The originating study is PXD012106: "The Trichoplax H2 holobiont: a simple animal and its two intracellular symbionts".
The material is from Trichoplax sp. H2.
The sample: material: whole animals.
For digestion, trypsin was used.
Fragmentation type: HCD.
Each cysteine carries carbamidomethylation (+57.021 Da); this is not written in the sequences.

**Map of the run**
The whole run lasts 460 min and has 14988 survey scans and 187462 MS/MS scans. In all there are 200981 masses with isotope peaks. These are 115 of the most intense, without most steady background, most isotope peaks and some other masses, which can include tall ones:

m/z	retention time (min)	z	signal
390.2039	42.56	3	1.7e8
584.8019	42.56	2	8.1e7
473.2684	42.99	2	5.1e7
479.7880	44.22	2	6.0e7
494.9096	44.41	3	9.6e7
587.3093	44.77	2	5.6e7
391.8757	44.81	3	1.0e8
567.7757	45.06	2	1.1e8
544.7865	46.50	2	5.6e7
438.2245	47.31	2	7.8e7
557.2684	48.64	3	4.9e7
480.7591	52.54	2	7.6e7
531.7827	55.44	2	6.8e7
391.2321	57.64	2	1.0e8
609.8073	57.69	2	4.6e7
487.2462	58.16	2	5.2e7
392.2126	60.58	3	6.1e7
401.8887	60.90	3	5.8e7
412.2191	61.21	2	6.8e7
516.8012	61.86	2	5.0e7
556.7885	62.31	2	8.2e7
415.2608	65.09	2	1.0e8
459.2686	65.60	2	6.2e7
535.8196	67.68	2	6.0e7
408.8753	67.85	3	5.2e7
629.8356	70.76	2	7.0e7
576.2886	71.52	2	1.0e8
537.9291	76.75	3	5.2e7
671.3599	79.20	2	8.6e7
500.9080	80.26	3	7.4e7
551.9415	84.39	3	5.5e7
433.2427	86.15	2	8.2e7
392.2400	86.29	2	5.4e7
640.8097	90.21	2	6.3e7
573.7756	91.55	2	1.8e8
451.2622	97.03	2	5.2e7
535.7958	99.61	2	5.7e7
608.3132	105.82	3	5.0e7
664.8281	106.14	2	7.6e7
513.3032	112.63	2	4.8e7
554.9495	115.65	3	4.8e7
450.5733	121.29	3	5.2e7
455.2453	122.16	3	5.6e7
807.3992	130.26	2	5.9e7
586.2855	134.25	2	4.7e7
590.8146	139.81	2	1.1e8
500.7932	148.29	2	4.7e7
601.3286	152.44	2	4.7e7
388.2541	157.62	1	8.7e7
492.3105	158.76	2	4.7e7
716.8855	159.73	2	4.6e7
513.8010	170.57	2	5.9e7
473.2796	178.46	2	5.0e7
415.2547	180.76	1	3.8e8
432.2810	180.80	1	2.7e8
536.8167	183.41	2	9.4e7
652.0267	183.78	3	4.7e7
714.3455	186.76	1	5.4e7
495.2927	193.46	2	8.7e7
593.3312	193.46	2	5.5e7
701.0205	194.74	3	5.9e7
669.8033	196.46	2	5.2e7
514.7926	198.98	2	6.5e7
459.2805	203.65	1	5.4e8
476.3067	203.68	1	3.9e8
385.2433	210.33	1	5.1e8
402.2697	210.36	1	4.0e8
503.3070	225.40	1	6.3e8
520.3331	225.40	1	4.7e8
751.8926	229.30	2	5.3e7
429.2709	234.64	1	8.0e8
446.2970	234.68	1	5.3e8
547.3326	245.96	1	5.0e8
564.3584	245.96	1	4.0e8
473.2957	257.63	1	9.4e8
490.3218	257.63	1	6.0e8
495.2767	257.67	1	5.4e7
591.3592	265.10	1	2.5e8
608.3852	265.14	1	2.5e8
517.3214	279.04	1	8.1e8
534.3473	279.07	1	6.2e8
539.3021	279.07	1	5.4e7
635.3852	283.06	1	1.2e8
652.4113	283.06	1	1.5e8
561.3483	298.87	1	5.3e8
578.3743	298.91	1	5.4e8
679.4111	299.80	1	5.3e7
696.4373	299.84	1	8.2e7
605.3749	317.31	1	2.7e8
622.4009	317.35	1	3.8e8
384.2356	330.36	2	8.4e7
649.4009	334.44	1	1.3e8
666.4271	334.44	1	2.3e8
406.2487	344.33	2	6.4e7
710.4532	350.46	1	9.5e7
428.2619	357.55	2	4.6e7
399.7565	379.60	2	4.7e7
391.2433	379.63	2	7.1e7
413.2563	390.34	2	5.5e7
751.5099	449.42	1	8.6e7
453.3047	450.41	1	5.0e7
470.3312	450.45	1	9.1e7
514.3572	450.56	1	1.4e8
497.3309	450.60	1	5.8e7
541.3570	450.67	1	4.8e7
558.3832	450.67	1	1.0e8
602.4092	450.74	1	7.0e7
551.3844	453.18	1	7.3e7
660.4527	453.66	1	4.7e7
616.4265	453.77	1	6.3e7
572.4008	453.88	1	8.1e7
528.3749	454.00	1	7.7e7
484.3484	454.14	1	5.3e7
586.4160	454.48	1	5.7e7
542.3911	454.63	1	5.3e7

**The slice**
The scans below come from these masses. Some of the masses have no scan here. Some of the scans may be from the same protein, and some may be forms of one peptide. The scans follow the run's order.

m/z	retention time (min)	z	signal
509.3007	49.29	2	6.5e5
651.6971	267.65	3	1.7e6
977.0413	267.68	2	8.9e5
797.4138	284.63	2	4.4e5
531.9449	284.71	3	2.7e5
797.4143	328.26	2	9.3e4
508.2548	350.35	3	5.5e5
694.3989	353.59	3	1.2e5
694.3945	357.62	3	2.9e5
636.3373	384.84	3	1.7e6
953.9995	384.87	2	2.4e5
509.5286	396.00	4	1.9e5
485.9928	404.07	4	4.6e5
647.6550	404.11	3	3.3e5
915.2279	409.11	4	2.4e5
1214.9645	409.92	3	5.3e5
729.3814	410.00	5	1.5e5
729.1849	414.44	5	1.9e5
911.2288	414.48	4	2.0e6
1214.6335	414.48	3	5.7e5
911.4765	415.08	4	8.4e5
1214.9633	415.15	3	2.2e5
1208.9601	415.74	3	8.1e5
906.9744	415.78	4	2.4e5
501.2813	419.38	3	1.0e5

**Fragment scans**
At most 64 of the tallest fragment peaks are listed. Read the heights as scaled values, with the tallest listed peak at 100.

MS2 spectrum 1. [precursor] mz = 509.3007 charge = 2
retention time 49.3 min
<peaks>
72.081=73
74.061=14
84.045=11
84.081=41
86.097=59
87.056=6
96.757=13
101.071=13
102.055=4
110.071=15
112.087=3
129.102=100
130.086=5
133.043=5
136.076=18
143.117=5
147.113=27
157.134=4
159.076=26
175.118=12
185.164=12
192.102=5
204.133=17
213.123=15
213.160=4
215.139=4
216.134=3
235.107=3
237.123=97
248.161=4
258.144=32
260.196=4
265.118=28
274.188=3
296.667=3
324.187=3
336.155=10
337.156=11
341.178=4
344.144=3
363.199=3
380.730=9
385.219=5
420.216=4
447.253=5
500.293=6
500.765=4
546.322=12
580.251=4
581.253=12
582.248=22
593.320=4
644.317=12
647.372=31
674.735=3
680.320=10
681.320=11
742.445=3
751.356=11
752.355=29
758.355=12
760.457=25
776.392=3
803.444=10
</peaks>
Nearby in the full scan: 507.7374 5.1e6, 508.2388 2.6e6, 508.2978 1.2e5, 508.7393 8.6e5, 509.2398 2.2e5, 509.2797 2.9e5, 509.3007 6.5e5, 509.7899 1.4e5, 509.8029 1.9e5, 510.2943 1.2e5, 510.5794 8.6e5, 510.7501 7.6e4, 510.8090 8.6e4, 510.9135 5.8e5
Ion assignments: 129.102 [y1-18]; 72.081 [immonium V]; 86.097 [immonium L/I]; 84.081 [immonium K-17]; 258.144 [b3]; 647.372 [y6]; 147.113 [y1]; 159.076 [b2]; 760.457 [y7]; 204.133 [y2]; 74.061 [a1]; 546.322 [y5]; 380.730 [y7(2+)]; 500.293 [prec-18(2+)]; 130.086 [y1-17]; 447.253 [y4]; 742.445 [y7-18]; 324.187 [y6(2+)]
Leading candidate: TGVITVKDGK
Estimated confidence: 99%

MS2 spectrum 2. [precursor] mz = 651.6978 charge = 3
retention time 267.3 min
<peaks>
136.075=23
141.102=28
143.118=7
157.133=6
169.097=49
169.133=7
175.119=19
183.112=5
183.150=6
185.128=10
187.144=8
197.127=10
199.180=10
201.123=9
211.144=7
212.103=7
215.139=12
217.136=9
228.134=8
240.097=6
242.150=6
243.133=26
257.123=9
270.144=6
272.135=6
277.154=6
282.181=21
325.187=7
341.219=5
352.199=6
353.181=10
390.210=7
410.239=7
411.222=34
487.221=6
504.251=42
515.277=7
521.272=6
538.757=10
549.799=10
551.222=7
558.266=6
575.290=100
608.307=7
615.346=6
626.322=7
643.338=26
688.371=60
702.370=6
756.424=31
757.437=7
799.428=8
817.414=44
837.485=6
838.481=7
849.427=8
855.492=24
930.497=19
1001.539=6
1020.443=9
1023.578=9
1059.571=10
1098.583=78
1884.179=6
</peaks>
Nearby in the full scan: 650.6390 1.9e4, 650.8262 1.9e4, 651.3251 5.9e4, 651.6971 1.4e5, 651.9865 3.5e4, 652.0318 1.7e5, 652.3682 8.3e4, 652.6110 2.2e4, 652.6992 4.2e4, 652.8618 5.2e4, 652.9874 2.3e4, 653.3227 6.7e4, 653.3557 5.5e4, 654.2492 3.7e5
Ion assignments: 575.290 [y5]; 1098.583 [y10]; 688.371 [y6]; 169.097 [int. PA]; 817.414 [y7]; 504.251 [y4]; 411.222 [int. PALE]; 756.424 [b7]; 141.102 [int. PA-28]; 643.338 [b6]; 243.133 [int. LE]; 855.492 [b8]; 282.181 [int. PAL]; 930.497 [y8]; 175.119 [y1]; 215.139 [int. LE-28]; 197.127 [int. VP]; 185.128 [int. AL]; 549.799 [y10(2+)]; 1023.578 [b10]; 257.123 [int. QQ]; 201.123 [b2]; 228.134 [int. VQ]; 169.133 [int. VP-28]; 390.210 [y3]; 515.277 [b5]; 626.322 [b6-17]; 558.266 [y5-17]; 272.135 [y2-17]; 1001.539 [y9]; 242.150 [int. QI]; 487.221 [y4-17]; 270.144 [b3-18]; 615.346 [a6]; 837.485 [b8-18]; 157.133 [int. AL-28]; 183.112 [b2-18]; 341.219 [int. QIV]
Leading candidate: ISSVQQIVPALEIANTNR
Estimated confidence: 99%

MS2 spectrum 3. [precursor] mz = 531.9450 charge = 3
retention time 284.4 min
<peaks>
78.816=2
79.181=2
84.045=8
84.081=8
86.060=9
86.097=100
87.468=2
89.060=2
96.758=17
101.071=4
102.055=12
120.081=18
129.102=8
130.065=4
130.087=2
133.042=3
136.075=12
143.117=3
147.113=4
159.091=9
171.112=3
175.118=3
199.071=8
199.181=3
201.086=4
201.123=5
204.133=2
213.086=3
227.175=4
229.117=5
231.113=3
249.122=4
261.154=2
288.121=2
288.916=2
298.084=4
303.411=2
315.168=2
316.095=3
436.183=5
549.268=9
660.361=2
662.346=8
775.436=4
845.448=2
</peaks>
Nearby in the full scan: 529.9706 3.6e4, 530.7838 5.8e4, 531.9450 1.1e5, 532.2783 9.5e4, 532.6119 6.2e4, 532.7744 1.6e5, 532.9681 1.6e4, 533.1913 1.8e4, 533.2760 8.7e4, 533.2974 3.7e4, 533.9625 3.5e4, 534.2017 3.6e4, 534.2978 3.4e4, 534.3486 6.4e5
Ion assignments: 86.097 [immonium L/I]; 102.055 [immonium E]; 136.075 [immonium Y]; 549.268 [y4]; 129.102 [y1-18]; 662.346 [y5]; 84.045 [immonium E-18]; 84.081 [immonium K-17]; 201.123 [a2]; 229.117 [b2]; 436.183 [y3]; 147.113 [y1]; 227.175 [int. LL]; 101.071 [immonium Q]; 775.436 [y6]; 199.181 [int. LL-28]; 133.042 [immonium C(cam)]; 130.087 [y1-17]
Leading candidate: VEYQDALLLLCEK
Estimated confidence: 99%

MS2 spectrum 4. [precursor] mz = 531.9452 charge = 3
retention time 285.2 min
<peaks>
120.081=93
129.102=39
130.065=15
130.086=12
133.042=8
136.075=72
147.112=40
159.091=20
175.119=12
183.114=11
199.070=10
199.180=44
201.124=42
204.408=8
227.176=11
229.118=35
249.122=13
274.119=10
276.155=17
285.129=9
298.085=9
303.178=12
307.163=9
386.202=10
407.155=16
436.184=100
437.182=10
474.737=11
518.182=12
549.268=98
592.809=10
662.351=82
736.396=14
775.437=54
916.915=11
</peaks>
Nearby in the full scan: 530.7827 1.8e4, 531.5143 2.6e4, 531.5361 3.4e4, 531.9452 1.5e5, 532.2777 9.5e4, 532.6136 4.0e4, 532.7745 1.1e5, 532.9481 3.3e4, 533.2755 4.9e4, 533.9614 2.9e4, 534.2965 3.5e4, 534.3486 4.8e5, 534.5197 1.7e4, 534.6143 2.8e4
The same precursor as scan 3. Shared peaks include that scan's b2, y1, y3, y4, y5 and y6.
Ion assignments: 436.184 [y3]; 549.268 [y4]; 662.351 [y5]; 136.075 [immonium Y]; 775.437 [y6]; 199.180 [int. LL-28]; 201.124 [a2]; 147.112 [y1]; 129.102 [y1-18]; 229.118 [b2]; 276.155 [y2]; 407.155 [int. YQD]; 130.086 [y1-17]; 227.176 [int. LL]; 274.119 [int. LC]; 133.042 [immonium C(cam)]
Leading candidate: VEYQDALLLLCEK
Estimated confidence: 99%

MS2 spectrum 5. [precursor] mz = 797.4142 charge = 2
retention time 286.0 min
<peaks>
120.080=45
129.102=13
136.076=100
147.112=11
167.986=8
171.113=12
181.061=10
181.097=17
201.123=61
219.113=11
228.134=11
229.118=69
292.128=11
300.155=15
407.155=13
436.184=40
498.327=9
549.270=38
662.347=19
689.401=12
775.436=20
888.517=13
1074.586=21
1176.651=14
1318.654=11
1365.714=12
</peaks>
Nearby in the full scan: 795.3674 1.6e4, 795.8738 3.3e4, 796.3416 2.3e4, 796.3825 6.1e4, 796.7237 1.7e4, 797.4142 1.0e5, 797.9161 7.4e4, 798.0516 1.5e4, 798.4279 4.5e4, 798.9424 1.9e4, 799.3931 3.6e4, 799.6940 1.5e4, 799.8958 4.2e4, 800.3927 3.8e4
Same neutral mass as scan 4, in a different charge state. Recurring here: scan 4's b2, y1, y3, y4, y5 and y6.
Ion assignments: 136.076 [immonium Y]; 229.118 [b2]; 201.123 [a2]; 436.184 [y3]; 549.270 [y4]; 1074.586 [y9]; 775.436 [y6]; 662.347 [y5]; 300.155 [int. DAL]; 407.155 [int. YQD]; 888.517 [y7]; 129.102 [y1-18]; 1365.714 [y11]; 292.128 [int. YQ]; 1318.654 [b11]; 147.112 [y1]
Leading candidate: VEYQDALLLLCEK
Estimated confidence: 99%

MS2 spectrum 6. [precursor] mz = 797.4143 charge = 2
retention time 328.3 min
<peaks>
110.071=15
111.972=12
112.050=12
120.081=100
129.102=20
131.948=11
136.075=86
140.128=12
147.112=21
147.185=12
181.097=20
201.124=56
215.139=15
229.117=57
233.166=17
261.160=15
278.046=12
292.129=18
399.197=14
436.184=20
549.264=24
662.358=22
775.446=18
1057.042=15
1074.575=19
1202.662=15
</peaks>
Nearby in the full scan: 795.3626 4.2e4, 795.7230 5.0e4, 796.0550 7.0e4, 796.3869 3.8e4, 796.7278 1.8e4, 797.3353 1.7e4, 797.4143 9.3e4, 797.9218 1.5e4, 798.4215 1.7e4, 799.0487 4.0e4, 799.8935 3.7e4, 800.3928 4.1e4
Same precursor as scan 5, but 42 min later. Recurring here: that scan's b2, y1, y3, y4, y5, y6 and y9.
Ion assignments: 136.075 [immonium Y]; 229.117 [b2]; 201.124 [a2]; 549.264 [y4]; 662.358 [y5]; 147.112 [y1]; 129.102 [y1-18]; 436.184 [y3]; 1074.575 [y9]; 292.129 [int. YQ]; 775.446 [y6]; 1202.662 [y10]
Leading candidate: VEYQDALLLLCEK
Estimated confidence: 99%

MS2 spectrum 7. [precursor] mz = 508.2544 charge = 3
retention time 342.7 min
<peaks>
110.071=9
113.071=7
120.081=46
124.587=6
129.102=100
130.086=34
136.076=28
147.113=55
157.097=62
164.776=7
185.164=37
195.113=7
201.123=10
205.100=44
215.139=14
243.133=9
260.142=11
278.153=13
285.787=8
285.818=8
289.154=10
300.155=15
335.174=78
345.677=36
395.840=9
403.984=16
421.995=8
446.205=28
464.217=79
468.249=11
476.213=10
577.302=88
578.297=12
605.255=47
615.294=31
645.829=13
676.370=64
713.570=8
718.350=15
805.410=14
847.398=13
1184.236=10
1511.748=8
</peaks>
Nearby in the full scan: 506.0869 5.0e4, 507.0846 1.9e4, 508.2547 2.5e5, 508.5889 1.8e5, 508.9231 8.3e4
Ion assignments: 129.102 [y1-18]; 577.302 [y5]; 464.217 [y4]; 335.174 [y3]; 676.370 [y6]; 147.113 [y1]; 605.255 [b5]; 205.100 [a2]; 130.086 [y1-17]; 446.205 [y4-18]; 718.350 [b6]; 300.155 [int. IEG]; 805.410 [y7]; 215.139 [int. EL-28]; 847.398 [b7]; 645.829 [y11(2+)]; 278.153 [y2]; 260.142 [y2-18]; 476.213 [b4]; 289.154 [y5(2+)]; 243.133 [int. EL]
Leading candidate: TMKDELEVIEGMK
Estimated confidence: 99%

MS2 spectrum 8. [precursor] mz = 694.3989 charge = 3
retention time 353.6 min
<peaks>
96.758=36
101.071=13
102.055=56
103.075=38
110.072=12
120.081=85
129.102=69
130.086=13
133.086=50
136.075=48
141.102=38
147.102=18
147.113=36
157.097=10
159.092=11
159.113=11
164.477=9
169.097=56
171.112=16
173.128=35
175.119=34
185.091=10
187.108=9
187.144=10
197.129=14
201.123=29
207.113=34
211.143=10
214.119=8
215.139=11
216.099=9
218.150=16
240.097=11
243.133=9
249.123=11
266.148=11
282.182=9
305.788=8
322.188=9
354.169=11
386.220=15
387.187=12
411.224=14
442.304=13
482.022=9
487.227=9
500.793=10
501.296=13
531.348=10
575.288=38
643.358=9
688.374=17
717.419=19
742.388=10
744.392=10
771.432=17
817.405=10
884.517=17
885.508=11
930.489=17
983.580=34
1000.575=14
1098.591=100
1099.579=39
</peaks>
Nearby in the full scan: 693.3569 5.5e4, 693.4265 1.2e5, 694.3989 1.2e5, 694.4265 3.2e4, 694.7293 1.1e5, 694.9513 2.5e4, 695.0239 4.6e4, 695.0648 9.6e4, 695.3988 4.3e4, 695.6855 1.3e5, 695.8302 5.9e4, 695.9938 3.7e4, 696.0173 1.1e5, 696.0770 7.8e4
Compared with scan 2, the neutral mass is about 128.10 Da heavier. Recurring here: scan 2's y1, y5, y6, y7, y8 and y10. Moved by the same mass: scan 2's b6 to 771.432 (b7 here), b7 to 884.517 (b8 here), b8 to 983.580 (b9 here).
Ion assignments: 1098.591 [y10]; 102.055 [immonium E]; 575.288 [y5]; 983.580 [b9]; 175.119 [y1]; 688.374 [y6]; 930.489 [y8]; 884.517 [b8]; 771.432 [b7]; 386.220 [b7(2+)]; 411.224 [int. PALE]; 101.071 [immonium Q]; 817.405 [y7]; 282.182 [int. PAL]; 322.188 [b6(2+)]; 487.227 [y4-17]
Leading candidate: KISSVQQIVPALEIANTNR
Estimated confidence: 90%

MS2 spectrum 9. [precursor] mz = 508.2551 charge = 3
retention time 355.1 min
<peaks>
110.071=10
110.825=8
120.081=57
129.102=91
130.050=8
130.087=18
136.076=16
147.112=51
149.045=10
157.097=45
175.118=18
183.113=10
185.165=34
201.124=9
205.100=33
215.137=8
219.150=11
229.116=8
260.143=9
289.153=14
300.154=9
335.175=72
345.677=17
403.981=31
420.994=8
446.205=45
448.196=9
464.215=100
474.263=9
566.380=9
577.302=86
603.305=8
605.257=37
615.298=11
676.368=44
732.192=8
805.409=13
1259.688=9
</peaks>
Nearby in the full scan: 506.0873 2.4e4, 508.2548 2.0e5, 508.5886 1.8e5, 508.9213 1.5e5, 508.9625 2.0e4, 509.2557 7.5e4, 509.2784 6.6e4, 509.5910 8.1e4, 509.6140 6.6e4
Same precursor as scan 7, but 12 min later. The peaks in common include that scan's b5, y1, y3, y4, y5, y5(2+), y6 and y7.
Ion assignments: 464.215 [y4]; 129.102 [y1-18]; 577.302 [y5]; 335.175 [y3]; 147.112 [y1]; 446.205 [y4-18]; 676.368 [y6]; 605.257 [b5]; 205.100 [a2]; 130.087 [y1-17]; 289.153 [y5(2+)]; 805.409 [y7]; 300.154 [int. IEG]; 201.124 [int. EV-28]; 260.143 [y2-18]; 229.116 [int. EV]
Leading candidate: TMKDELEVIEGMK
Estimated confidence: 99%

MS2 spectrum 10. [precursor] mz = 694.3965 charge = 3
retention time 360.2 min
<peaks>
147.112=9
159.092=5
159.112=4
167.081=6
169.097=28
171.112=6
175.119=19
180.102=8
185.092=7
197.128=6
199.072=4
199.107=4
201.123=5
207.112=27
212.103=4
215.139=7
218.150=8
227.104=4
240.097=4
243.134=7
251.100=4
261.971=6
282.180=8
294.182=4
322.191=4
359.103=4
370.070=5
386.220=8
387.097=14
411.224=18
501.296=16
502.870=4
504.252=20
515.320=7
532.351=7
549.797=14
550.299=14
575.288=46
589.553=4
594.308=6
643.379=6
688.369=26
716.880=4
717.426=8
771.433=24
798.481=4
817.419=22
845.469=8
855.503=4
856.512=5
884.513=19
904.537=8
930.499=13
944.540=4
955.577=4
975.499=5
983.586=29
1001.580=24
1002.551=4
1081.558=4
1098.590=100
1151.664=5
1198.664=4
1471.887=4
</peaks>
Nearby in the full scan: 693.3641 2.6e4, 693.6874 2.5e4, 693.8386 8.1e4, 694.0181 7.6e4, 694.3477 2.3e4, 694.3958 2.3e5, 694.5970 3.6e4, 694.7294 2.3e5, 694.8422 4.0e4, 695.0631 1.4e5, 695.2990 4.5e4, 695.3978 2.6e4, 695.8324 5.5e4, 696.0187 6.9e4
Same precursor as scan 8, but 7 min later. The peaks in common include scan 8's b8, b9, y1, y5, y6, y7, y8 and y10.
Ion assignments: 1098.590 [y10]; 575.288 [y5]; 983.586 [b9]; 169.097 [int. PA]; 688.369 [y6]; 771.433 [b7]; 817.419 [y7]; 504.252 [y4]; 884.513 [b8]; 175.119 [y1]; 411.224 [int. PALE]; 550.299 [y10(2+) 13C]; 549.797 [y10(2+)]; 930.499 [y8]; 386.220 [b7(2+)]; 282.180 [int. PAL]; 243.134 [int. LE]; 215.139 [int. LE-28]; 515.320 [b5]; 643.379 [b6]; 197.128 [int. VP]; 1151.664 [b11]; 201.123 [int. IS]; 1081.558 [y10-17]; 322.191 [b6(2+)]
Leading candidate: KISSVQQIVPALEIANTNR
Estimated confidence: 99%

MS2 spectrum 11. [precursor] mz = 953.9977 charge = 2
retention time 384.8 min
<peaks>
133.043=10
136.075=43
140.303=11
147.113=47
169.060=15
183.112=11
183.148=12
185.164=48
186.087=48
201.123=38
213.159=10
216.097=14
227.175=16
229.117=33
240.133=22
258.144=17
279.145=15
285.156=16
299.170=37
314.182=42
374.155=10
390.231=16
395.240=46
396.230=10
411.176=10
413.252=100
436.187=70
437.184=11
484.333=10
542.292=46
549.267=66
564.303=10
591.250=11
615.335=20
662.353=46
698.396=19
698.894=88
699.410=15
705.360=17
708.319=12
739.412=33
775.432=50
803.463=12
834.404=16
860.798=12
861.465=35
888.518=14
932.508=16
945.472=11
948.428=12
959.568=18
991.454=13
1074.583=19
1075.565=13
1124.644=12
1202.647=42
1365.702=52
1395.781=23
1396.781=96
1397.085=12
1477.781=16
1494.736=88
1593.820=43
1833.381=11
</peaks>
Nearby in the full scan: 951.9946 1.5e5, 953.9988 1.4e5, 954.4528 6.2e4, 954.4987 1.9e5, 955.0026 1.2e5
Against scan 6, the neutral mass is about 313.17 Da heavier. Shared peaks include that scan's y1, y3, y4, y5, y6, y9 and y10. Moved by the same mass: that scan's b2 to 542.292 (b5 here).
Ion assignments: 413.252 [b4]; 1494.736 [y12]; 436.187 [y3]; 549.267 [y4]; 1365.702 [y11]; 775.432 [y6]; 186.087 [b2]; 147.113 [y1]; 395.240 [b4-18]; 542.292 [b5]; 662.353 [y5]; 1593.820 [y13]; 136.075 [immonium Y]; 314.182 [b3]; 1202.647 [y10]; 201.123 [int. VE-28]; 861.465 [y14(2+)]; 229.117 [int. VE]; 1074.583 [y9]; 959.568 [y8]; 258.144 [y2-18]; 705.360 [b6]; 227.175 [int. LL]; 169.060 [b2-17]; 888.518 [y7]; 948.428 [b8]; 945.472 [prec-17(2+)]; 396.230 [b4-17]; 133.043 [immonium C(cam)]
Leading candidate: GQKVEYQDALLLLCEK
Estimated confidence: 99%

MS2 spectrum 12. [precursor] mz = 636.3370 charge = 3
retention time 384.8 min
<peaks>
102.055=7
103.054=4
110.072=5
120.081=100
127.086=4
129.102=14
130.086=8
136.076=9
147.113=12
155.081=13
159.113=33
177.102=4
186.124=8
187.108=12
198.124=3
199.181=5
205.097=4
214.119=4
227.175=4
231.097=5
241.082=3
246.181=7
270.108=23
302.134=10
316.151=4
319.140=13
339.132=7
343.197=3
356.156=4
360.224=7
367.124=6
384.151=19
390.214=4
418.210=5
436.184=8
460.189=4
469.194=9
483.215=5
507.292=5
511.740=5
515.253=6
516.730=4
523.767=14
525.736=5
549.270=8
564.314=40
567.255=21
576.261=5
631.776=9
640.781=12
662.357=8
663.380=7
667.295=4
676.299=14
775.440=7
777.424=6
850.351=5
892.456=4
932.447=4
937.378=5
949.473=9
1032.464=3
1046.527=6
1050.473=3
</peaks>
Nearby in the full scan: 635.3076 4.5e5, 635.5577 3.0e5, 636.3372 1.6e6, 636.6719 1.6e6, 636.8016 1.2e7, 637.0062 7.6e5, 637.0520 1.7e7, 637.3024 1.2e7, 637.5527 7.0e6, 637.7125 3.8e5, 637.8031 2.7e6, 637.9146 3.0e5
The same neutral mass as scan 11, in a different charge state and at about the same time. The peaks in common include that scan's y1, y3, y4, y5 and y6.
Ion assignments: 129.102 [y1-18]; 147.113 [y1]; 136.076 [immonium Y]; 549.270 [y4]; 130.086 [y1-17]; 436.184 [y3]; 662.357 [y5]; 775.440 [y6]; 102.055 [immonium E]; 198.124 [b4-18(2+)]
Leading candidate: GQKVEYQDALLLLCEK
Estimated confidence: 90%
Likely also present: SVEMHHESLTEAFPGDNVGFNVK, 4+, precursor 636.80. Ions: 187.108 [b2]; 246.181 [y2]; 316.151 [b3]; 360.224 [y3]; 507.292 [y4]; 564.314 [y5]; 663.380 [y6]; 777.424 [y7]; 850.351 [b7]; 892.456 [y8]; 937.378 [b8]; 949.473 [y9]; 1046.527 [y10]; 1050.473 [b9]

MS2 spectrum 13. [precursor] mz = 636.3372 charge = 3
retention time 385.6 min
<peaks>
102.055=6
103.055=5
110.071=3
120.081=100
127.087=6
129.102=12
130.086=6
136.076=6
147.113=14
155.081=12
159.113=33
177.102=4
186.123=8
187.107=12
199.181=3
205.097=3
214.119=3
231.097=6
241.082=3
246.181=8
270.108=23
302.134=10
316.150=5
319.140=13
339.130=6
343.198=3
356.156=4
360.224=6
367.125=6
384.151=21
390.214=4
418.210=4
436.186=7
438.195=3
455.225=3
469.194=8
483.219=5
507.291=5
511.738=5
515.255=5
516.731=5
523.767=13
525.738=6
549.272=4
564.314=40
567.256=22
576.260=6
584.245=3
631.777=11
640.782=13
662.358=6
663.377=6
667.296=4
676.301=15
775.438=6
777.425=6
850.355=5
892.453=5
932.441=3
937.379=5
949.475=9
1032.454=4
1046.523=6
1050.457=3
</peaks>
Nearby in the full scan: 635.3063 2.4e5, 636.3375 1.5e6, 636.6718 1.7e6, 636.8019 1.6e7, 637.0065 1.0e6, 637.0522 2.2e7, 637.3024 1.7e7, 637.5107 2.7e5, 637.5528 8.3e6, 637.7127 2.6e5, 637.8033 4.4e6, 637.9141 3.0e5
Same precursor as scan 12. The peaks in common include scan 12's y1, y3, y4, y5 and y6.
Ion assignments: 147.113 [y1]; 129.102 [y1-18]; 436.186 [y3]; 136.076 [immonium Y]; 662.358 [y5]; 775.438 [y6]; 130.086 [y1-17]; 102.055 [immonium E]; 549.272 [y4]
Leading candidate: GQKVEYQDALLLLCEK
Estimated confidence: 90%
Likely also present: SVEMHHESLTEAFPGDNVGFNVK, 4+, precursor 636.80. Ions: 187.107 [b2]; 246.181 [y2]; 316.150 [b3]; 360.224 [y3]; 507.291 [y4]; 564.314 [y5]; 777.425 [y7]; 850.355 [b7]; 892.453 [y8]; 937.379 [b8]; 949.475 [y9]; 1046.523 [y10]

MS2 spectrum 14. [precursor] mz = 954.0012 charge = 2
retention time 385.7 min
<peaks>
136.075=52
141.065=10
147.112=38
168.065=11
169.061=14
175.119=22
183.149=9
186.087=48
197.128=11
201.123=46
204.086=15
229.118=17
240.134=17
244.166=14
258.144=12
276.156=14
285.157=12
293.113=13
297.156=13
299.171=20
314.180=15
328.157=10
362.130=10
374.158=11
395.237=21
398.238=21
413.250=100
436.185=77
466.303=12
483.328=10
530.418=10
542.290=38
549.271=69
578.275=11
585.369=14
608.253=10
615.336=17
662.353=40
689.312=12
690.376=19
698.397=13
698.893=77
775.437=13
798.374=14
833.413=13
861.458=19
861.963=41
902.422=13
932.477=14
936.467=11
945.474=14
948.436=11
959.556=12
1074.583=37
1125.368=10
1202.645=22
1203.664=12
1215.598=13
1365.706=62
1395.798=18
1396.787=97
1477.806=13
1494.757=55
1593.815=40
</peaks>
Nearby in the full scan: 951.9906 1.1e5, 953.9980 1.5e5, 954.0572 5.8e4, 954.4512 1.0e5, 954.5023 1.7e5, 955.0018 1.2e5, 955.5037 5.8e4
The same neutral mass as scan 12, at another charge. The peaks in common include scan 12's y1, y3, y4, y5 and y6.
Ion assignments: 413.250 [b4]; 436.185 [y3]; 549.271 [y4]; 1365.706 [y11]; 1494.757 [y12]; 136.075 [immonium Y]; 186.087 [b2]; 201.123 [int. VE-28]; 662.353 [y5]; 1593.815 [y13]; 542.290 [b5]; 147.112 [y1]; 1074.583 [y9]; 1202.645 [y10]; 395.237 [b4-18]; 861.458 [y14(2+)]; 229.118 [int. VE]; 314.180 [b3]; 169.061 [b2-17]; 276.156 [y2]; 293.113 [int. EY]; 833.413 [b7]; 297.156 [b3-17]; 775.437 [y6]; 959.556 [y8]; 258.144 [y2-18]; 948.436 [b8]
Leading candidate: GQKVEYQDALLLLCEK
Estimated confidence: 99%

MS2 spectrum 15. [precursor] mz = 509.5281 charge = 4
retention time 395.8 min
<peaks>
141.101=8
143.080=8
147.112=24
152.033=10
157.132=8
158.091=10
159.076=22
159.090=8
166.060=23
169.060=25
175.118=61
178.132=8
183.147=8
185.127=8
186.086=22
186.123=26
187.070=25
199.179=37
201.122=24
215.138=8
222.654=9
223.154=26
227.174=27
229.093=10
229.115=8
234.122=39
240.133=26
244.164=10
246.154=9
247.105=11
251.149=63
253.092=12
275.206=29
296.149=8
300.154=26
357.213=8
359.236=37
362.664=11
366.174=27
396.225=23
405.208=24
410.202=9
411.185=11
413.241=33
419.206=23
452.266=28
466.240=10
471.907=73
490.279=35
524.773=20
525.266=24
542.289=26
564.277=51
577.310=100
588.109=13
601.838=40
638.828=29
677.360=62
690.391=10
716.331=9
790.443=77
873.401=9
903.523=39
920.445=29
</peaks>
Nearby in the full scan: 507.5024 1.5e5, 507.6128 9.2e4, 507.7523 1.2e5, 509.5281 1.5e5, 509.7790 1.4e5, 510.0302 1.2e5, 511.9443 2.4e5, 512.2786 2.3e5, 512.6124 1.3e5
Relative to scan 13, this peptide measures about 128.09 Da heavier. The peaks in common include that scan's y1. Moved by the same mass: scan 13's y3 to 564.277 (y4 here), y4 to 677.360 (y5 here), y5 to 790.443 (y6 here), y6 to 903.523 (y7 here).
Ion assignments: 790.443 [y6]; 677.360 [y5]; 564.277 [y4]; 601.838 [y10(2+)]; 903.523 [y7]; 275.206 [y2]; 452.266 [y7(2+)]; 300.154 [int. DAL]; 542.289 [b5]; 169.060 [b2-17]; 525.266 [b5-17]; 147.112 [y1]; 396.225 [b4-17]; 186.086 [b2]; 158.091 [a2]; 357.213 [int. KVE]
Leading candidate: GQKVEYQDALLLLCEKK
Estimated confidence: 99%

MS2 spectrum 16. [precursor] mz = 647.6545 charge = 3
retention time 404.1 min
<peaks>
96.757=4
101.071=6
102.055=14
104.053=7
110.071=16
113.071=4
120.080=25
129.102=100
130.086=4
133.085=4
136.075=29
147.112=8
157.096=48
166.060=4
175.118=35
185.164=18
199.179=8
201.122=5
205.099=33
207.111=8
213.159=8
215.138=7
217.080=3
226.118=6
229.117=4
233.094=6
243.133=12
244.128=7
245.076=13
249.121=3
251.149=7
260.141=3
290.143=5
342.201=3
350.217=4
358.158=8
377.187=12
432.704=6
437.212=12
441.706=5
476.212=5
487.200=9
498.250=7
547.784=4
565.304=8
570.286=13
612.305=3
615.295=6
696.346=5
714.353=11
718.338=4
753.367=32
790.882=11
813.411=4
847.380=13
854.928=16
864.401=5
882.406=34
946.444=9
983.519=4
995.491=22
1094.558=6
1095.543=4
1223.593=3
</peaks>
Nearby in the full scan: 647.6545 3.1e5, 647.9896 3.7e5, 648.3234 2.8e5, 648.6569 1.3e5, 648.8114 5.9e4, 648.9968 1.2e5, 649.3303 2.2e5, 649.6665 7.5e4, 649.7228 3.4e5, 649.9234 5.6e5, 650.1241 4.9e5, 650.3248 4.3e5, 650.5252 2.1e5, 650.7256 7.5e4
Relative to scan 9, this peptide measures about 418.20 Da heavier. Shifted by that mass, divided by the ion's charge: that scan's y1 to 565.304 (y4 here), y3 to 753.367 (y6 here), y4 to 882.406 (y7 here), y5 to 995.491 (y8 here), y5(2+) to 498.250 (y8(2+) here).
Ion assignments: 175.118 [y1]; 882.406 [y7]; 205.099 [a2]; 753.367 [y6]; 120.080 [immonium F]; 995.491 [y8]; 185.164 [int. VI-28]; 854.928 [y14(2+)]; 102.055 [immonium E]; 245.076 [int. DE]; 847.380 [b7]; 570.286 [y14(3+)]; 243.133 [int. EL]; 437.212 [y3]; 377.187 [y6(2+)]; 790.882 [y13(2+)]; 487.200 [int. DELE]; 946.444 [b8]; 213.159 [int. VI]; 565.304 [y4]; 358.158 [int. DEL]; 215.138 [int. EL-28]; 498.250 [y8(2+)]; 244.128 [int. KD]; 104.053 [immonium M]; 233.094 [b2]; 1094.558 [y9]; 432.704 [y7-18(2+)]; 696.346 [y5]; 201.122 [int. EV-28]; 864.401 [y7-18]; 441.706 [y7(2+)]; 476.212 [b4]; 290.143 [y2]; 547.784 [y9(2+)]; 718.338 [b6]; 229.117 [int. EV]; 260.141 [int. MK]; 1223.593 [y10]; 342.201 [int. LEV]; 612.305 [y10(2+)]; 217.080 [int. DE-28]
Leading candidate: TMKDELEVIEGMKFDR
Estimated confidence: 99%

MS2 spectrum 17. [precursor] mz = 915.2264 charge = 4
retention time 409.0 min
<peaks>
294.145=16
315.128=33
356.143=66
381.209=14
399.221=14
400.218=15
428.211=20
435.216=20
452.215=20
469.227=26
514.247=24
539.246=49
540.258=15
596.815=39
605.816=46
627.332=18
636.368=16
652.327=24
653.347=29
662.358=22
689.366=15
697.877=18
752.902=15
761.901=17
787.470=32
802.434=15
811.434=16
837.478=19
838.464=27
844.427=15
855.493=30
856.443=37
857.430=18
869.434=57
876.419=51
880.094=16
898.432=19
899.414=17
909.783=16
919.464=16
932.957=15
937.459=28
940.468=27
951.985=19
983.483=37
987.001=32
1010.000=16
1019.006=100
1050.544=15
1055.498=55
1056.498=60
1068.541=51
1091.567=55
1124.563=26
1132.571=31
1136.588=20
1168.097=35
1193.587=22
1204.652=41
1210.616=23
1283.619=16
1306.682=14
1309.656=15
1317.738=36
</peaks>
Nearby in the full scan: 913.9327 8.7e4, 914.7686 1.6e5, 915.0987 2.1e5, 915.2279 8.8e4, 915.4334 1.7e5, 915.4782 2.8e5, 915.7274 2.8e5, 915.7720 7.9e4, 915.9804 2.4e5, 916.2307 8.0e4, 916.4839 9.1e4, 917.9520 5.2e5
Ion assignments: 1019.006 [y20(2+)]; 356.143 [int. PEE]; 876.419 [y17(2+)]; 1068.541 [y21(2+)]; 539.246 [y5]; 605.816 [b11(2+)]; 596.815 [b11-18(2+)]; 983.483 [y19(2+)]; 1168.097 [y23(2+)]; 987.001 [y20-64(2+)]; 1132.571 [y22(2+)]; 855.493 [b8]; 653.347 [b12-18(2+)]; 937.459 [y9]; 838.464 [b8-17]; 469.227 [y9(2+)]; 652.327 [y6]; 1210.616 [b11]; 1193.587 [b11-17]; 662.358 [b12(2+)]; 452.215 [y4]; 837.478 [b8-18]; 697.877 [b13(2+)]; 761.901 [b14(2+)]; 811.434 [b15(2+)]; 919.464 [y9-18]; 1010.000 [y20-18(2+)]; 636.368 [b6-17]; 294.145 [y2]; 932.957 [y18(2+)]; 400.218 [int. QVAT]; 752.902 [b14-18(2+)]; 844.427 [y17-64(2+)]; 802.434 [b15-18(2+)]; 689.366 [b13-17(2+)]; 1050.544 [y10]; 399.221 [int. PVTT]; 1306.682 [b12-17]
Leading candidate: QLSKPVTTPEEIAQVATISANGDKEIGDLISSAM(ox)K
Estimated confidence: 90%
Likely also present: GQELIFNLDEDWNIDAPSYEFVK, 3+, precursor 914.77. Ions: 315.128 [b3]; 428.211 [b4]; 869.434 [y7]; 940.468 [y8]; 1055.498 [y9]

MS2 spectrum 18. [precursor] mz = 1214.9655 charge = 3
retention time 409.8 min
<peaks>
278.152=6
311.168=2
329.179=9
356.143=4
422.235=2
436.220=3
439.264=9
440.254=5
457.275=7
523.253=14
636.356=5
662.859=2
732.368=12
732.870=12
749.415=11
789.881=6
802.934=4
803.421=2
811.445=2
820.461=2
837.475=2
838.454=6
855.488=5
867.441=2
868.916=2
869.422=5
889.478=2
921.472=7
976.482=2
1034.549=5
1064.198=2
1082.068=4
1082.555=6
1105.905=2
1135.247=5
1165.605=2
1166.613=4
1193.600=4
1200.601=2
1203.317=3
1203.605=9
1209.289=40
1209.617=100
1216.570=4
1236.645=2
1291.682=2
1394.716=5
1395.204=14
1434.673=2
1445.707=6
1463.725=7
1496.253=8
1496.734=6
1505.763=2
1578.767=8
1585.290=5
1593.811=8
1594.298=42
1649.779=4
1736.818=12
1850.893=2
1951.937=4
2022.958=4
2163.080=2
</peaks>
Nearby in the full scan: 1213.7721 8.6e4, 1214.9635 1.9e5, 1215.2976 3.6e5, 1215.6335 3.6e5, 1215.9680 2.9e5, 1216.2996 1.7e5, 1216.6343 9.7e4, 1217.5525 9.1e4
Relative to scan 17, the neutral mass is about 15.00 Da lighter. The peaks in common include that scan's b8 and b15(2+). Moved by the same mass, divided by the ion's charge: that scan's y17(2+) to 868.916.
Ion assignments: 1209.617 [prec-17(3+) 13C]; 1209.289 [prec-17(3+)]; 523.253 [y5]; 732.870 [y14(2+) 13C]; 732.368 [y14(2+)]; 1736.818 [y17]; 749.415 [y7]; 439.264 [b4-18]; 329.179 [b3]; 1593.811 [y31(2+)]; 1578.767 [y15]; 1463.725 [y14]; 921.472 [y9]; 457.275 [b4]; 1445.707 [y14-18]; 838.454 [b8-17]; 278.152 [y2]; 789.881 [y15(2+)]; 855.488 [b8]; 1034.549 [y10]; 1394.716 [y27(2+)]; 440.254 [b4-17]; 1585.290 [y31-17(2+)]; 636.356 [b6-17]; 356.143 [int. PEE]; 1193.600 [b11-17]; 1649.779 [y16]; 1082.068 [b21-17(2+)]; 802.934 [b15-17(2+)]; 436.220 [y4]; 311.168 [b3-18]; 1505.763 [b14-17]; 1291.682 [y12]; 837.475 [b8-18]; 811.445 [b15(2+)]; 868.916 [y17(2+)]; 2163.080 [b21-17]
Leading candidate: QLSKPVTTPEEIAQVATISAN(deam)GDKEIGDLISSAMK
Estimated confidence: 90%

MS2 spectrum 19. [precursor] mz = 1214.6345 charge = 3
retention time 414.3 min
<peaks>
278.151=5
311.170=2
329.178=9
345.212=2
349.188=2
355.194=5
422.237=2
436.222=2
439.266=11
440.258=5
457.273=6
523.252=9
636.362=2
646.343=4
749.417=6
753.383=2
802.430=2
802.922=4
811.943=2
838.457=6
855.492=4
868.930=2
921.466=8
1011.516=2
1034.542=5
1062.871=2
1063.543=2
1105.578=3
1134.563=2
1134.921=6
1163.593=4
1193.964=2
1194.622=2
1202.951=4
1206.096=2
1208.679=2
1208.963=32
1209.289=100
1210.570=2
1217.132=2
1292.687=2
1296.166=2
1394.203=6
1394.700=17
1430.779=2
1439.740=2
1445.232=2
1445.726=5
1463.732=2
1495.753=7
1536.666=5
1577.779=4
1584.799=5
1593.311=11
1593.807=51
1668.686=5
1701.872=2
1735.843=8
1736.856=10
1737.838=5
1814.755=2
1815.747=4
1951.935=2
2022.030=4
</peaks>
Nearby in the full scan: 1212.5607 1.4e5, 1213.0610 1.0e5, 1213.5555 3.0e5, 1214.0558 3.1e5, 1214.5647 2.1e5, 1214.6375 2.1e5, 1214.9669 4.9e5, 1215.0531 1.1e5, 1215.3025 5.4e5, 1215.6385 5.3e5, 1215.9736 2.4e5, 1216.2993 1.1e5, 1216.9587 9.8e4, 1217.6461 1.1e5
Compared with scan 18, the neutral mass is about 0.99 Da lighter. Recurring here: scan 18's b8, y2, y4, y5, y7, y9, y10 and y14. Moved by the same mass, divided by the ion's charge: that scan's y15 to 1577.779, y17 to 1735.843, y27(2+) to 1394.203, y31(2+) to 1593.311.
Ion assignments: 1209.289 [prec-17(3+) 13C]; 1208.963 [prec-17(3+)]; 1394.700 [y27(2+) 13C]; 439.266 [b4-18]; 1593.311 [y31(2+)]; 1736.856 [y17 13C]; 523.252 [y5]; 329.178 [b3]; 1735.843 [y17]; 921.466 [y9]; 1394.203 [y27(2+)]; 457.273 [b4]; 749.417 [y7]; 838.457 [b8-17]; 1445.726 [y14-18]; 1584.799 [y31-17(2+)]; 278.151 [y2]; 1034.542 [y10]; 646.343 [y12(2+)]; 855.492 [b8]; 802.922 [b15-17(2+)]; 1163.593 [y11]; 1577.779 [y15]; 1463.732 [y14]; 636.362 [b6-17]; 311.170 [b3-18]; 753.383 [b14-17(2+)]; 802.430 [b15-18(2+)]; 1296.166 [b25-17(2+)]; 349.188 [y3]; 436.222 [y4]
Leading candidate: QLSKPVTTPEEIAQVATISANGDKEIGDLISSAMK
Estimated confidence: 90%

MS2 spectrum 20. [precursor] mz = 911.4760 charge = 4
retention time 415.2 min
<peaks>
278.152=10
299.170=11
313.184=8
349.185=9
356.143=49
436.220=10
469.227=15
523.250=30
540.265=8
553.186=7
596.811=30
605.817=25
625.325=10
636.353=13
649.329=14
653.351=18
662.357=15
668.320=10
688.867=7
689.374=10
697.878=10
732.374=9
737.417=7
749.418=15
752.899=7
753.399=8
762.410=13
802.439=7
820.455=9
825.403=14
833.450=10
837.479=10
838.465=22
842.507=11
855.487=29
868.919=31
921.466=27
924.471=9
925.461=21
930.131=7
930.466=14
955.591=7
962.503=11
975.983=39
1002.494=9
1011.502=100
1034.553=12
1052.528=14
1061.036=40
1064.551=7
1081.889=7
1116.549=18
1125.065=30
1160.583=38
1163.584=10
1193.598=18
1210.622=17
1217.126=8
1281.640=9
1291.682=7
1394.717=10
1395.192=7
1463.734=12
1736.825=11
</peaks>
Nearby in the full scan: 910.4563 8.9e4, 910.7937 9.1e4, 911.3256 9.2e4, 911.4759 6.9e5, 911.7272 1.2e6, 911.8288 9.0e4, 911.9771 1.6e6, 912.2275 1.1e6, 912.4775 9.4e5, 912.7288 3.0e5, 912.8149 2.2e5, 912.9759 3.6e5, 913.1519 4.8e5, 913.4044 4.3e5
Same neutral mass as scan 18, at another charge, but 5 min later. Recurring here: scan 18's y7, y9, y10, y12, y14, y14(2+), y17 and y17(2+).
Ion assignments: 1011.502 [y20(2+)]; 356.143 [int. PEE]; 1061.036 [y21(2+)]; 975.983 [y19(2+)]; 1160.583 [y23(2+)]; 868.919 [y17(2+)]; 596.811 [b11-18(2+)]; 523.250 [y5]; 1125.065 [y22(2+)]; 855.487 [b8]; 921.466 [y9]; 605.817 [b11(2+)]; 838.465 [b8-17]; 925.461 [y18(2+)]; 653.351 [b12-18(2+)]; 1116.549 [y22-17(2+)]; 1193.598 [b11-17]; 1210.622 [b11]; 749.418 [y7]; 469.227 [int. PEEI]; 662.357 [b12(2+)]; 930.466 [y27(3+) 13C]; 1052.528 [y21-17(2+)]; 825.403 [y16(2+)]; 1034.553 [y10]; 1463.734 [y14]; 1736.825 [y17]; 299.170 [int. AQV]; 668.320 [int. PEEIAQ]; 837.479 [b8-18]; 1163.584 [y11]; 278.152 [y2]; 436.220 [y4]; 689.374 [b13-18(2+) 13C]; 697.878 [b13(2+)]; 1002.494 [y20-18(2+)]; 349.185 [y3]; 1281.640 [y25(2+)]; 732.374 [y14(2+)]; 753.399 [b14-17(2+)]; 540.265 [int. PEEIA]; 1217.126 [y24(2+)]; 313.184 [int. SKP]; 688.867 [b13-18(2+)]; 1291.682 [y12]; 802.439 [b15-18(2+)]; 752.899 [b14-18(2+)]; 930.131 [y27(3+)]; 1064.551 [b10-17]; 737.417 [b7-17]
Leading candidate: QLSKPVTTPEEIAQVATISAN(deam)GDKEIGDLISSAMK
Estimated confidence: 95%

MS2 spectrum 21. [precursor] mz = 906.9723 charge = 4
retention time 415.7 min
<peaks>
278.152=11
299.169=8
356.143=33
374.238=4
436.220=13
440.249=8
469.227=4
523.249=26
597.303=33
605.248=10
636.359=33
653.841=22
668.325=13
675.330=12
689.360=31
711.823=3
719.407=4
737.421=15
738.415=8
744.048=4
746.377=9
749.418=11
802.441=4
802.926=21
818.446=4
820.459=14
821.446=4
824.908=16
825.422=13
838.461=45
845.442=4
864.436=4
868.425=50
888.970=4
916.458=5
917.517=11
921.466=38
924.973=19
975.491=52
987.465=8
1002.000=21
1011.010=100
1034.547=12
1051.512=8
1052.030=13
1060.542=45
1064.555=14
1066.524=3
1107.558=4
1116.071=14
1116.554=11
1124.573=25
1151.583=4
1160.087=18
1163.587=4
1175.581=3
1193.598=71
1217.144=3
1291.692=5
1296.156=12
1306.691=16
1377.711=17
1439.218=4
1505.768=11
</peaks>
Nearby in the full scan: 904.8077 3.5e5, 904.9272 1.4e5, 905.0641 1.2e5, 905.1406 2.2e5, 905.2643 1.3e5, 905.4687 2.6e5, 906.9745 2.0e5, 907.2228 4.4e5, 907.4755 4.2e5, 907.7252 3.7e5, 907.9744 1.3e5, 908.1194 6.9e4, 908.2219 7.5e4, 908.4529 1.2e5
Compared with scan 19, the neutral mass is about 17.02 Da lighter. Recurring here: that scan's y2, y4, y5, y7, y9, y10 and y11. Shifted by that mass: that scan's b4 to 440.249, b8 to 838.461.
Ion assignments: 1011.010 [y20(2+)]; 1193.598 [b11]; 975.491 [y19(2+)]; 868.425 [y17(2+)]; 838.461 [b8]; 1060.542 [y21(2+)]; 921.466 [y9]; 597.303 [b11(2+)]; 636.359 [b6]; 356.143 [int. PEE]; 689.360 [b13(2+)]; 523.249 [y5]; 1124.573 [y22(2+)]; 653.841 [b12(2+)]; 1002.000 [y20-18(2+)]; 802.926 [b15(2+)]; 924.973 [y18(2+)]; 1160.087 [y23(2+)]; 1377.711 [b13]; 1306.691 [b12]; 824.908 [y16(2+)]; 737.421 [b7]; 820.459 [b8-18]; 1116.071 [y22-17(2+)]; 1064.555 [b10]; 668.325 [int. PEEIAQ]; 436.220 [y4]; 1052.030 [y21-17(2+)]; 1296.156 [b25(2+)]; 1034.547 [y10]; 749.418 [y7]; 1505.768 [b14]; 278.152 [y2]; 440.249 [b4]; 299.169 [int. AQV]; 916.458 [y18-17(2+)]; 1291.692 [y12]; 864.436 [y8]; 1163.587 [y11]; 1151.583 [y23-17(2+)]; 821.446 [b8-17]; 469.227 [int. PEEI]; 888.970 [b17(2+)]; 719.407 [b7-18]; 1175.581 [b11-18]
Leading candidate: (pyro)-QLSKPVTTPEEIAQVATISANGDKEIGDLISSAMK
Estimated confidence: 99%

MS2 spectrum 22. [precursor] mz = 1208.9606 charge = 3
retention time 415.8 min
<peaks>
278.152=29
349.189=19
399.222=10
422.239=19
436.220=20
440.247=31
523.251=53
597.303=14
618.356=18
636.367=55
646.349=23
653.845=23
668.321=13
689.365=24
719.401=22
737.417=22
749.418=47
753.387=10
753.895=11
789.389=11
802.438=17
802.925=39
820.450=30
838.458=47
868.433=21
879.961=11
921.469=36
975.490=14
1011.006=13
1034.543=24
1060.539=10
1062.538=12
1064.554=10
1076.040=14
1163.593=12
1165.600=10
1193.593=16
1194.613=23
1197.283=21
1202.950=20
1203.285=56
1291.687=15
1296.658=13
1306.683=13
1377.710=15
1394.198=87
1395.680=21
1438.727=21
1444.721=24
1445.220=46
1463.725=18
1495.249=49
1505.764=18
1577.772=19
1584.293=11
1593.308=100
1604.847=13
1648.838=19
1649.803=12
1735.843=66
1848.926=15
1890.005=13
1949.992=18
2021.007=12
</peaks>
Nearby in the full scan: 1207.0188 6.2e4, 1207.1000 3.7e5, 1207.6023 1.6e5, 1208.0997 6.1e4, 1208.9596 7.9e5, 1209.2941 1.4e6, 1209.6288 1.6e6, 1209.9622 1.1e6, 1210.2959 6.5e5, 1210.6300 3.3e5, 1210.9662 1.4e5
The same neutral mass as scan 21, at another charge and at about the same time. Shared peaks include that scan's y9, y10, y11, y12, y17(2+), y19(2+), y20(2+) and y21(2+).
Ion assignments: 1593.308 [y31(2+)]; 1394.198 [y27(2+)]; 1735.843 [y17]; 1203.285 [prec-17(3+)]; 636.367 [b6]; 523.251 [y5]; 1495.249 [b29(2+)]; 838.458 [b8]; 749.418 [y7]; 1445.220 [y28(2+) 13C]; 802.925 [b15(2+)]; 921.469 [y9]; 440.247 [b4]; 820.450 [b8-18]; 278.152 [y2]; 1444.721 [y28(2+)]; 1034.543 [y10]; 689.365 [b13(2+)]; 646.349 [y12(2+)]; 653.845 [b12(2+)]; 719.401 [b7-18]; 737.417 [b7]; 868.433 [y17(2+)]; 1438.727 [b28(2+)]; 436.220 [y4]; 1202.950 [prec-18(3+)]; 422.239 [b4-18]; 1577.772 [y15]; 349.189 [y3]; 1463.725 [y14]; 1505.764 [b14]; 618.356 [b6-18]; 1949.992 [y19]; 1193.593 [b11]; 1291.687 [y12]; 1848.926 [y18]; 1377.710 [b13]; 975.490 [y19(2+)]; 597.303 [b11(2+)]; 1306.683 [b12]; 1011.006 [y20(2+)]; 668.321 [int. PEEIAQ]; 1604.847 [b15]; 1890.005 [b18]; 2021.007 [y20]; 1163.593 [y11]; 879.961 [b17-18(2+)]; 753.895 [b14(2+) 13C]; 789.389 [y15(2+)]; 1584.293 [y31-18(2+)]; 753.387 [b14(2+)]; 1064.554 [b10]; 399.222 [int. PVTT]; 1165.600 [a11]; 1060.539 [y21(2+)]
Leading candidate: (pyro)-QLSKPVTTPEEIAQVATISANGDKEIGDLISSAMK
Estimated confidence: 99%

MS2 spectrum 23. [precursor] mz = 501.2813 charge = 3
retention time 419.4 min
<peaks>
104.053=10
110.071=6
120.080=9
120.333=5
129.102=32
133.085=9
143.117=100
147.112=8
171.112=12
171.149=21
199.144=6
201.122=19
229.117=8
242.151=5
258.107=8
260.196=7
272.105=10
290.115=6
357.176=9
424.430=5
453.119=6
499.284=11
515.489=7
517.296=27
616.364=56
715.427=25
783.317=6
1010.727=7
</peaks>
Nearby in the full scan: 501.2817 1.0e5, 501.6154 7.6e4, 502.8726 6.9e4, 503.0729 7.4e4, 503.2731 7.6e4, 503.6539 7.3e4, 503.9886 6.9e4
Ion assignments: 143.117 [a2]; 616.364 [y5]; 129.102 [y1-18]; 517.296 [y4]; 715.427 [y6]; 171.149 [int. VV-28]; 201.122 [int. VE-28]; 171.112 [b2]; 499.284 [y4-18]; 272.105 [int. MSA-18]; 104.053 [immonium M]; 357.176 [int. VEQ]; 258.107 [int. EQ]; 229.117 [int. VE]; 147.112 [y1]; 260.196 [y2]; 290.115 [int. MSA]; 199.144 [int. VV]; 242.151 [int. QL]
Leading candidate: GIMSAVEVVVEQLK
Estimated confidence: 90%

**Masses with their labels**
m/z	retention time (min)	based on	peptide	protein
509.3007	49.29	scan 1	TGVITVKDGK	Heat shock protein 60 (B3RR11)
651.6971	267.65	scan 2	ISSVQQIVPALEIANTNR	Heat shock protein 60 (B3RR11)
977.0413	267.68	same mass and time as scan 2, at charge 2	ISSVQQIVPALEIANTNR	Heat shock protein 60 (B3RR11)
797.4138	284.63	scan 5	VEYQDALLLLCEK	Heat shock protein 60 (B3RR11)
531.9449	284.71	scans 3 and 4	VEYQDALLLLCEK	Heat shock protein 60 (B3RR11)
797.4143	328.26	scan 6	VEYQDALLLLCEK	Heat shock protein 60 (B3RR11)
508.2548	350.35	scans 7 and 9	TMKDELEVIEGMK	Heat shock protein 60 (B3RR11)
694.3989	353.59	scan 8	KISSVQQIVPALEIANTNR	Heat shock protein 60 (B3RR11)
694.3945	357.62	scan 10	KISSVQQIVPALEIANTNR	Heat shock protein 60 (B3RR11)
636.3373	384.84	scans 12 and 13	GQKVEYQDALLLLCEK	Heat shock protein 60 (B3RR11)
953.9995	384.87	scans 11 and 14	GQKVEYQDALLLLCEK	Heat shock protein 60 (B3RR11)
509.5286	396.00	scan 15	GQKVEYQDALLLLCEKK	Heat shock protein 60 (B3RR11)
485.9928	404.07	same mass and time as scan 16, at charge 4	TMKDELEVIEGMKFDR	Heat shock protein 60 (B3RR11)
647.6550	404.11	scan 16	TMKDELEVIEGMKFDR	Heat shock protein 60 (B3RR11)
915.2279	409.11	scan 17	QLSKPVTTPEEIAQVATISANGDKEIGDLISSAM(ox)K	Heat shock protein 60 (B3RR11)
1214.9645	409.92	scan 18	QLSKPVTTPEEIAQVATISAN(deam)GDKEIGDLISSAMK	Heat shock protein 60 (B3RR11)
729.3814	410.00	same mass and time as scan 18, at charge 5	QLSKPVTTPEEIAQVATISAN(deam)GDKEIGDLISSAMK	Heat shock protein 60 (B3RR11)
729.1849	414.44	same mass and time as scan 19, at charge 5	QLSKPVTTPEEIAQVATISANGDKEIGDLISSAMK	Heat shock protein 60 (B3RR11)
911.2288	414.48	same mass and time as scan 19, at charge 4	QLSKPVTTPEEIAQVATISANGDKEIGDLISSAMK	Heat shock protein 60 (B3RR11)
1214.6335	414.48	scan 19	QLSKPVTTPEEIAQVATISANGDKEIGDLISSAMK	Heat shock protein 60 (B3RR11)
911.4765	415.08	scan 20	QLSKPVTTPEEIAQVATISAN(deam)GDKEIGDLISSAMK	Heat shock protein 60 (B3RR11)
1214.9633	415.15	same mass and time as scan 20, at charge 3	QLSKPVTTPEEIAQVATISAN(deam)GDKEIGDLISSAMK	Heat shock protein 60 (B3RR11)
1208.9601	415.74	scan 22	(pyro)-QLSKPVTTPEEIAQVATISANGDKEIGDLISSAMK	Heat shock protein 60 (B3RR11)
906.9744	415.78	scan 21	(pyro)-QLSKPVTTPEEIAQVATISANGDKEIGDLISSAMK	Heat shock protein 60 (B3RR11)
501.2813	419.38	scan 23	GIMSAVEVVVEQLK	Heat shock protein 60 (B3RR11)

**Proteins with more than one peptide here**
- Scans 1, 2, 3, 4, 5, 6, 7, 8, 9, 10, 11, 12, 13, 14, 15, 16, 17, 18, 19, 20, 21, 22 and 23: 10 peptides of Heat shock protein 60 (TRIADDRAFT_54071, B3RR11, Trichoplax adhaerens). These scans cover residues 144-192, 197-222 and 235-269 of its 578 residues.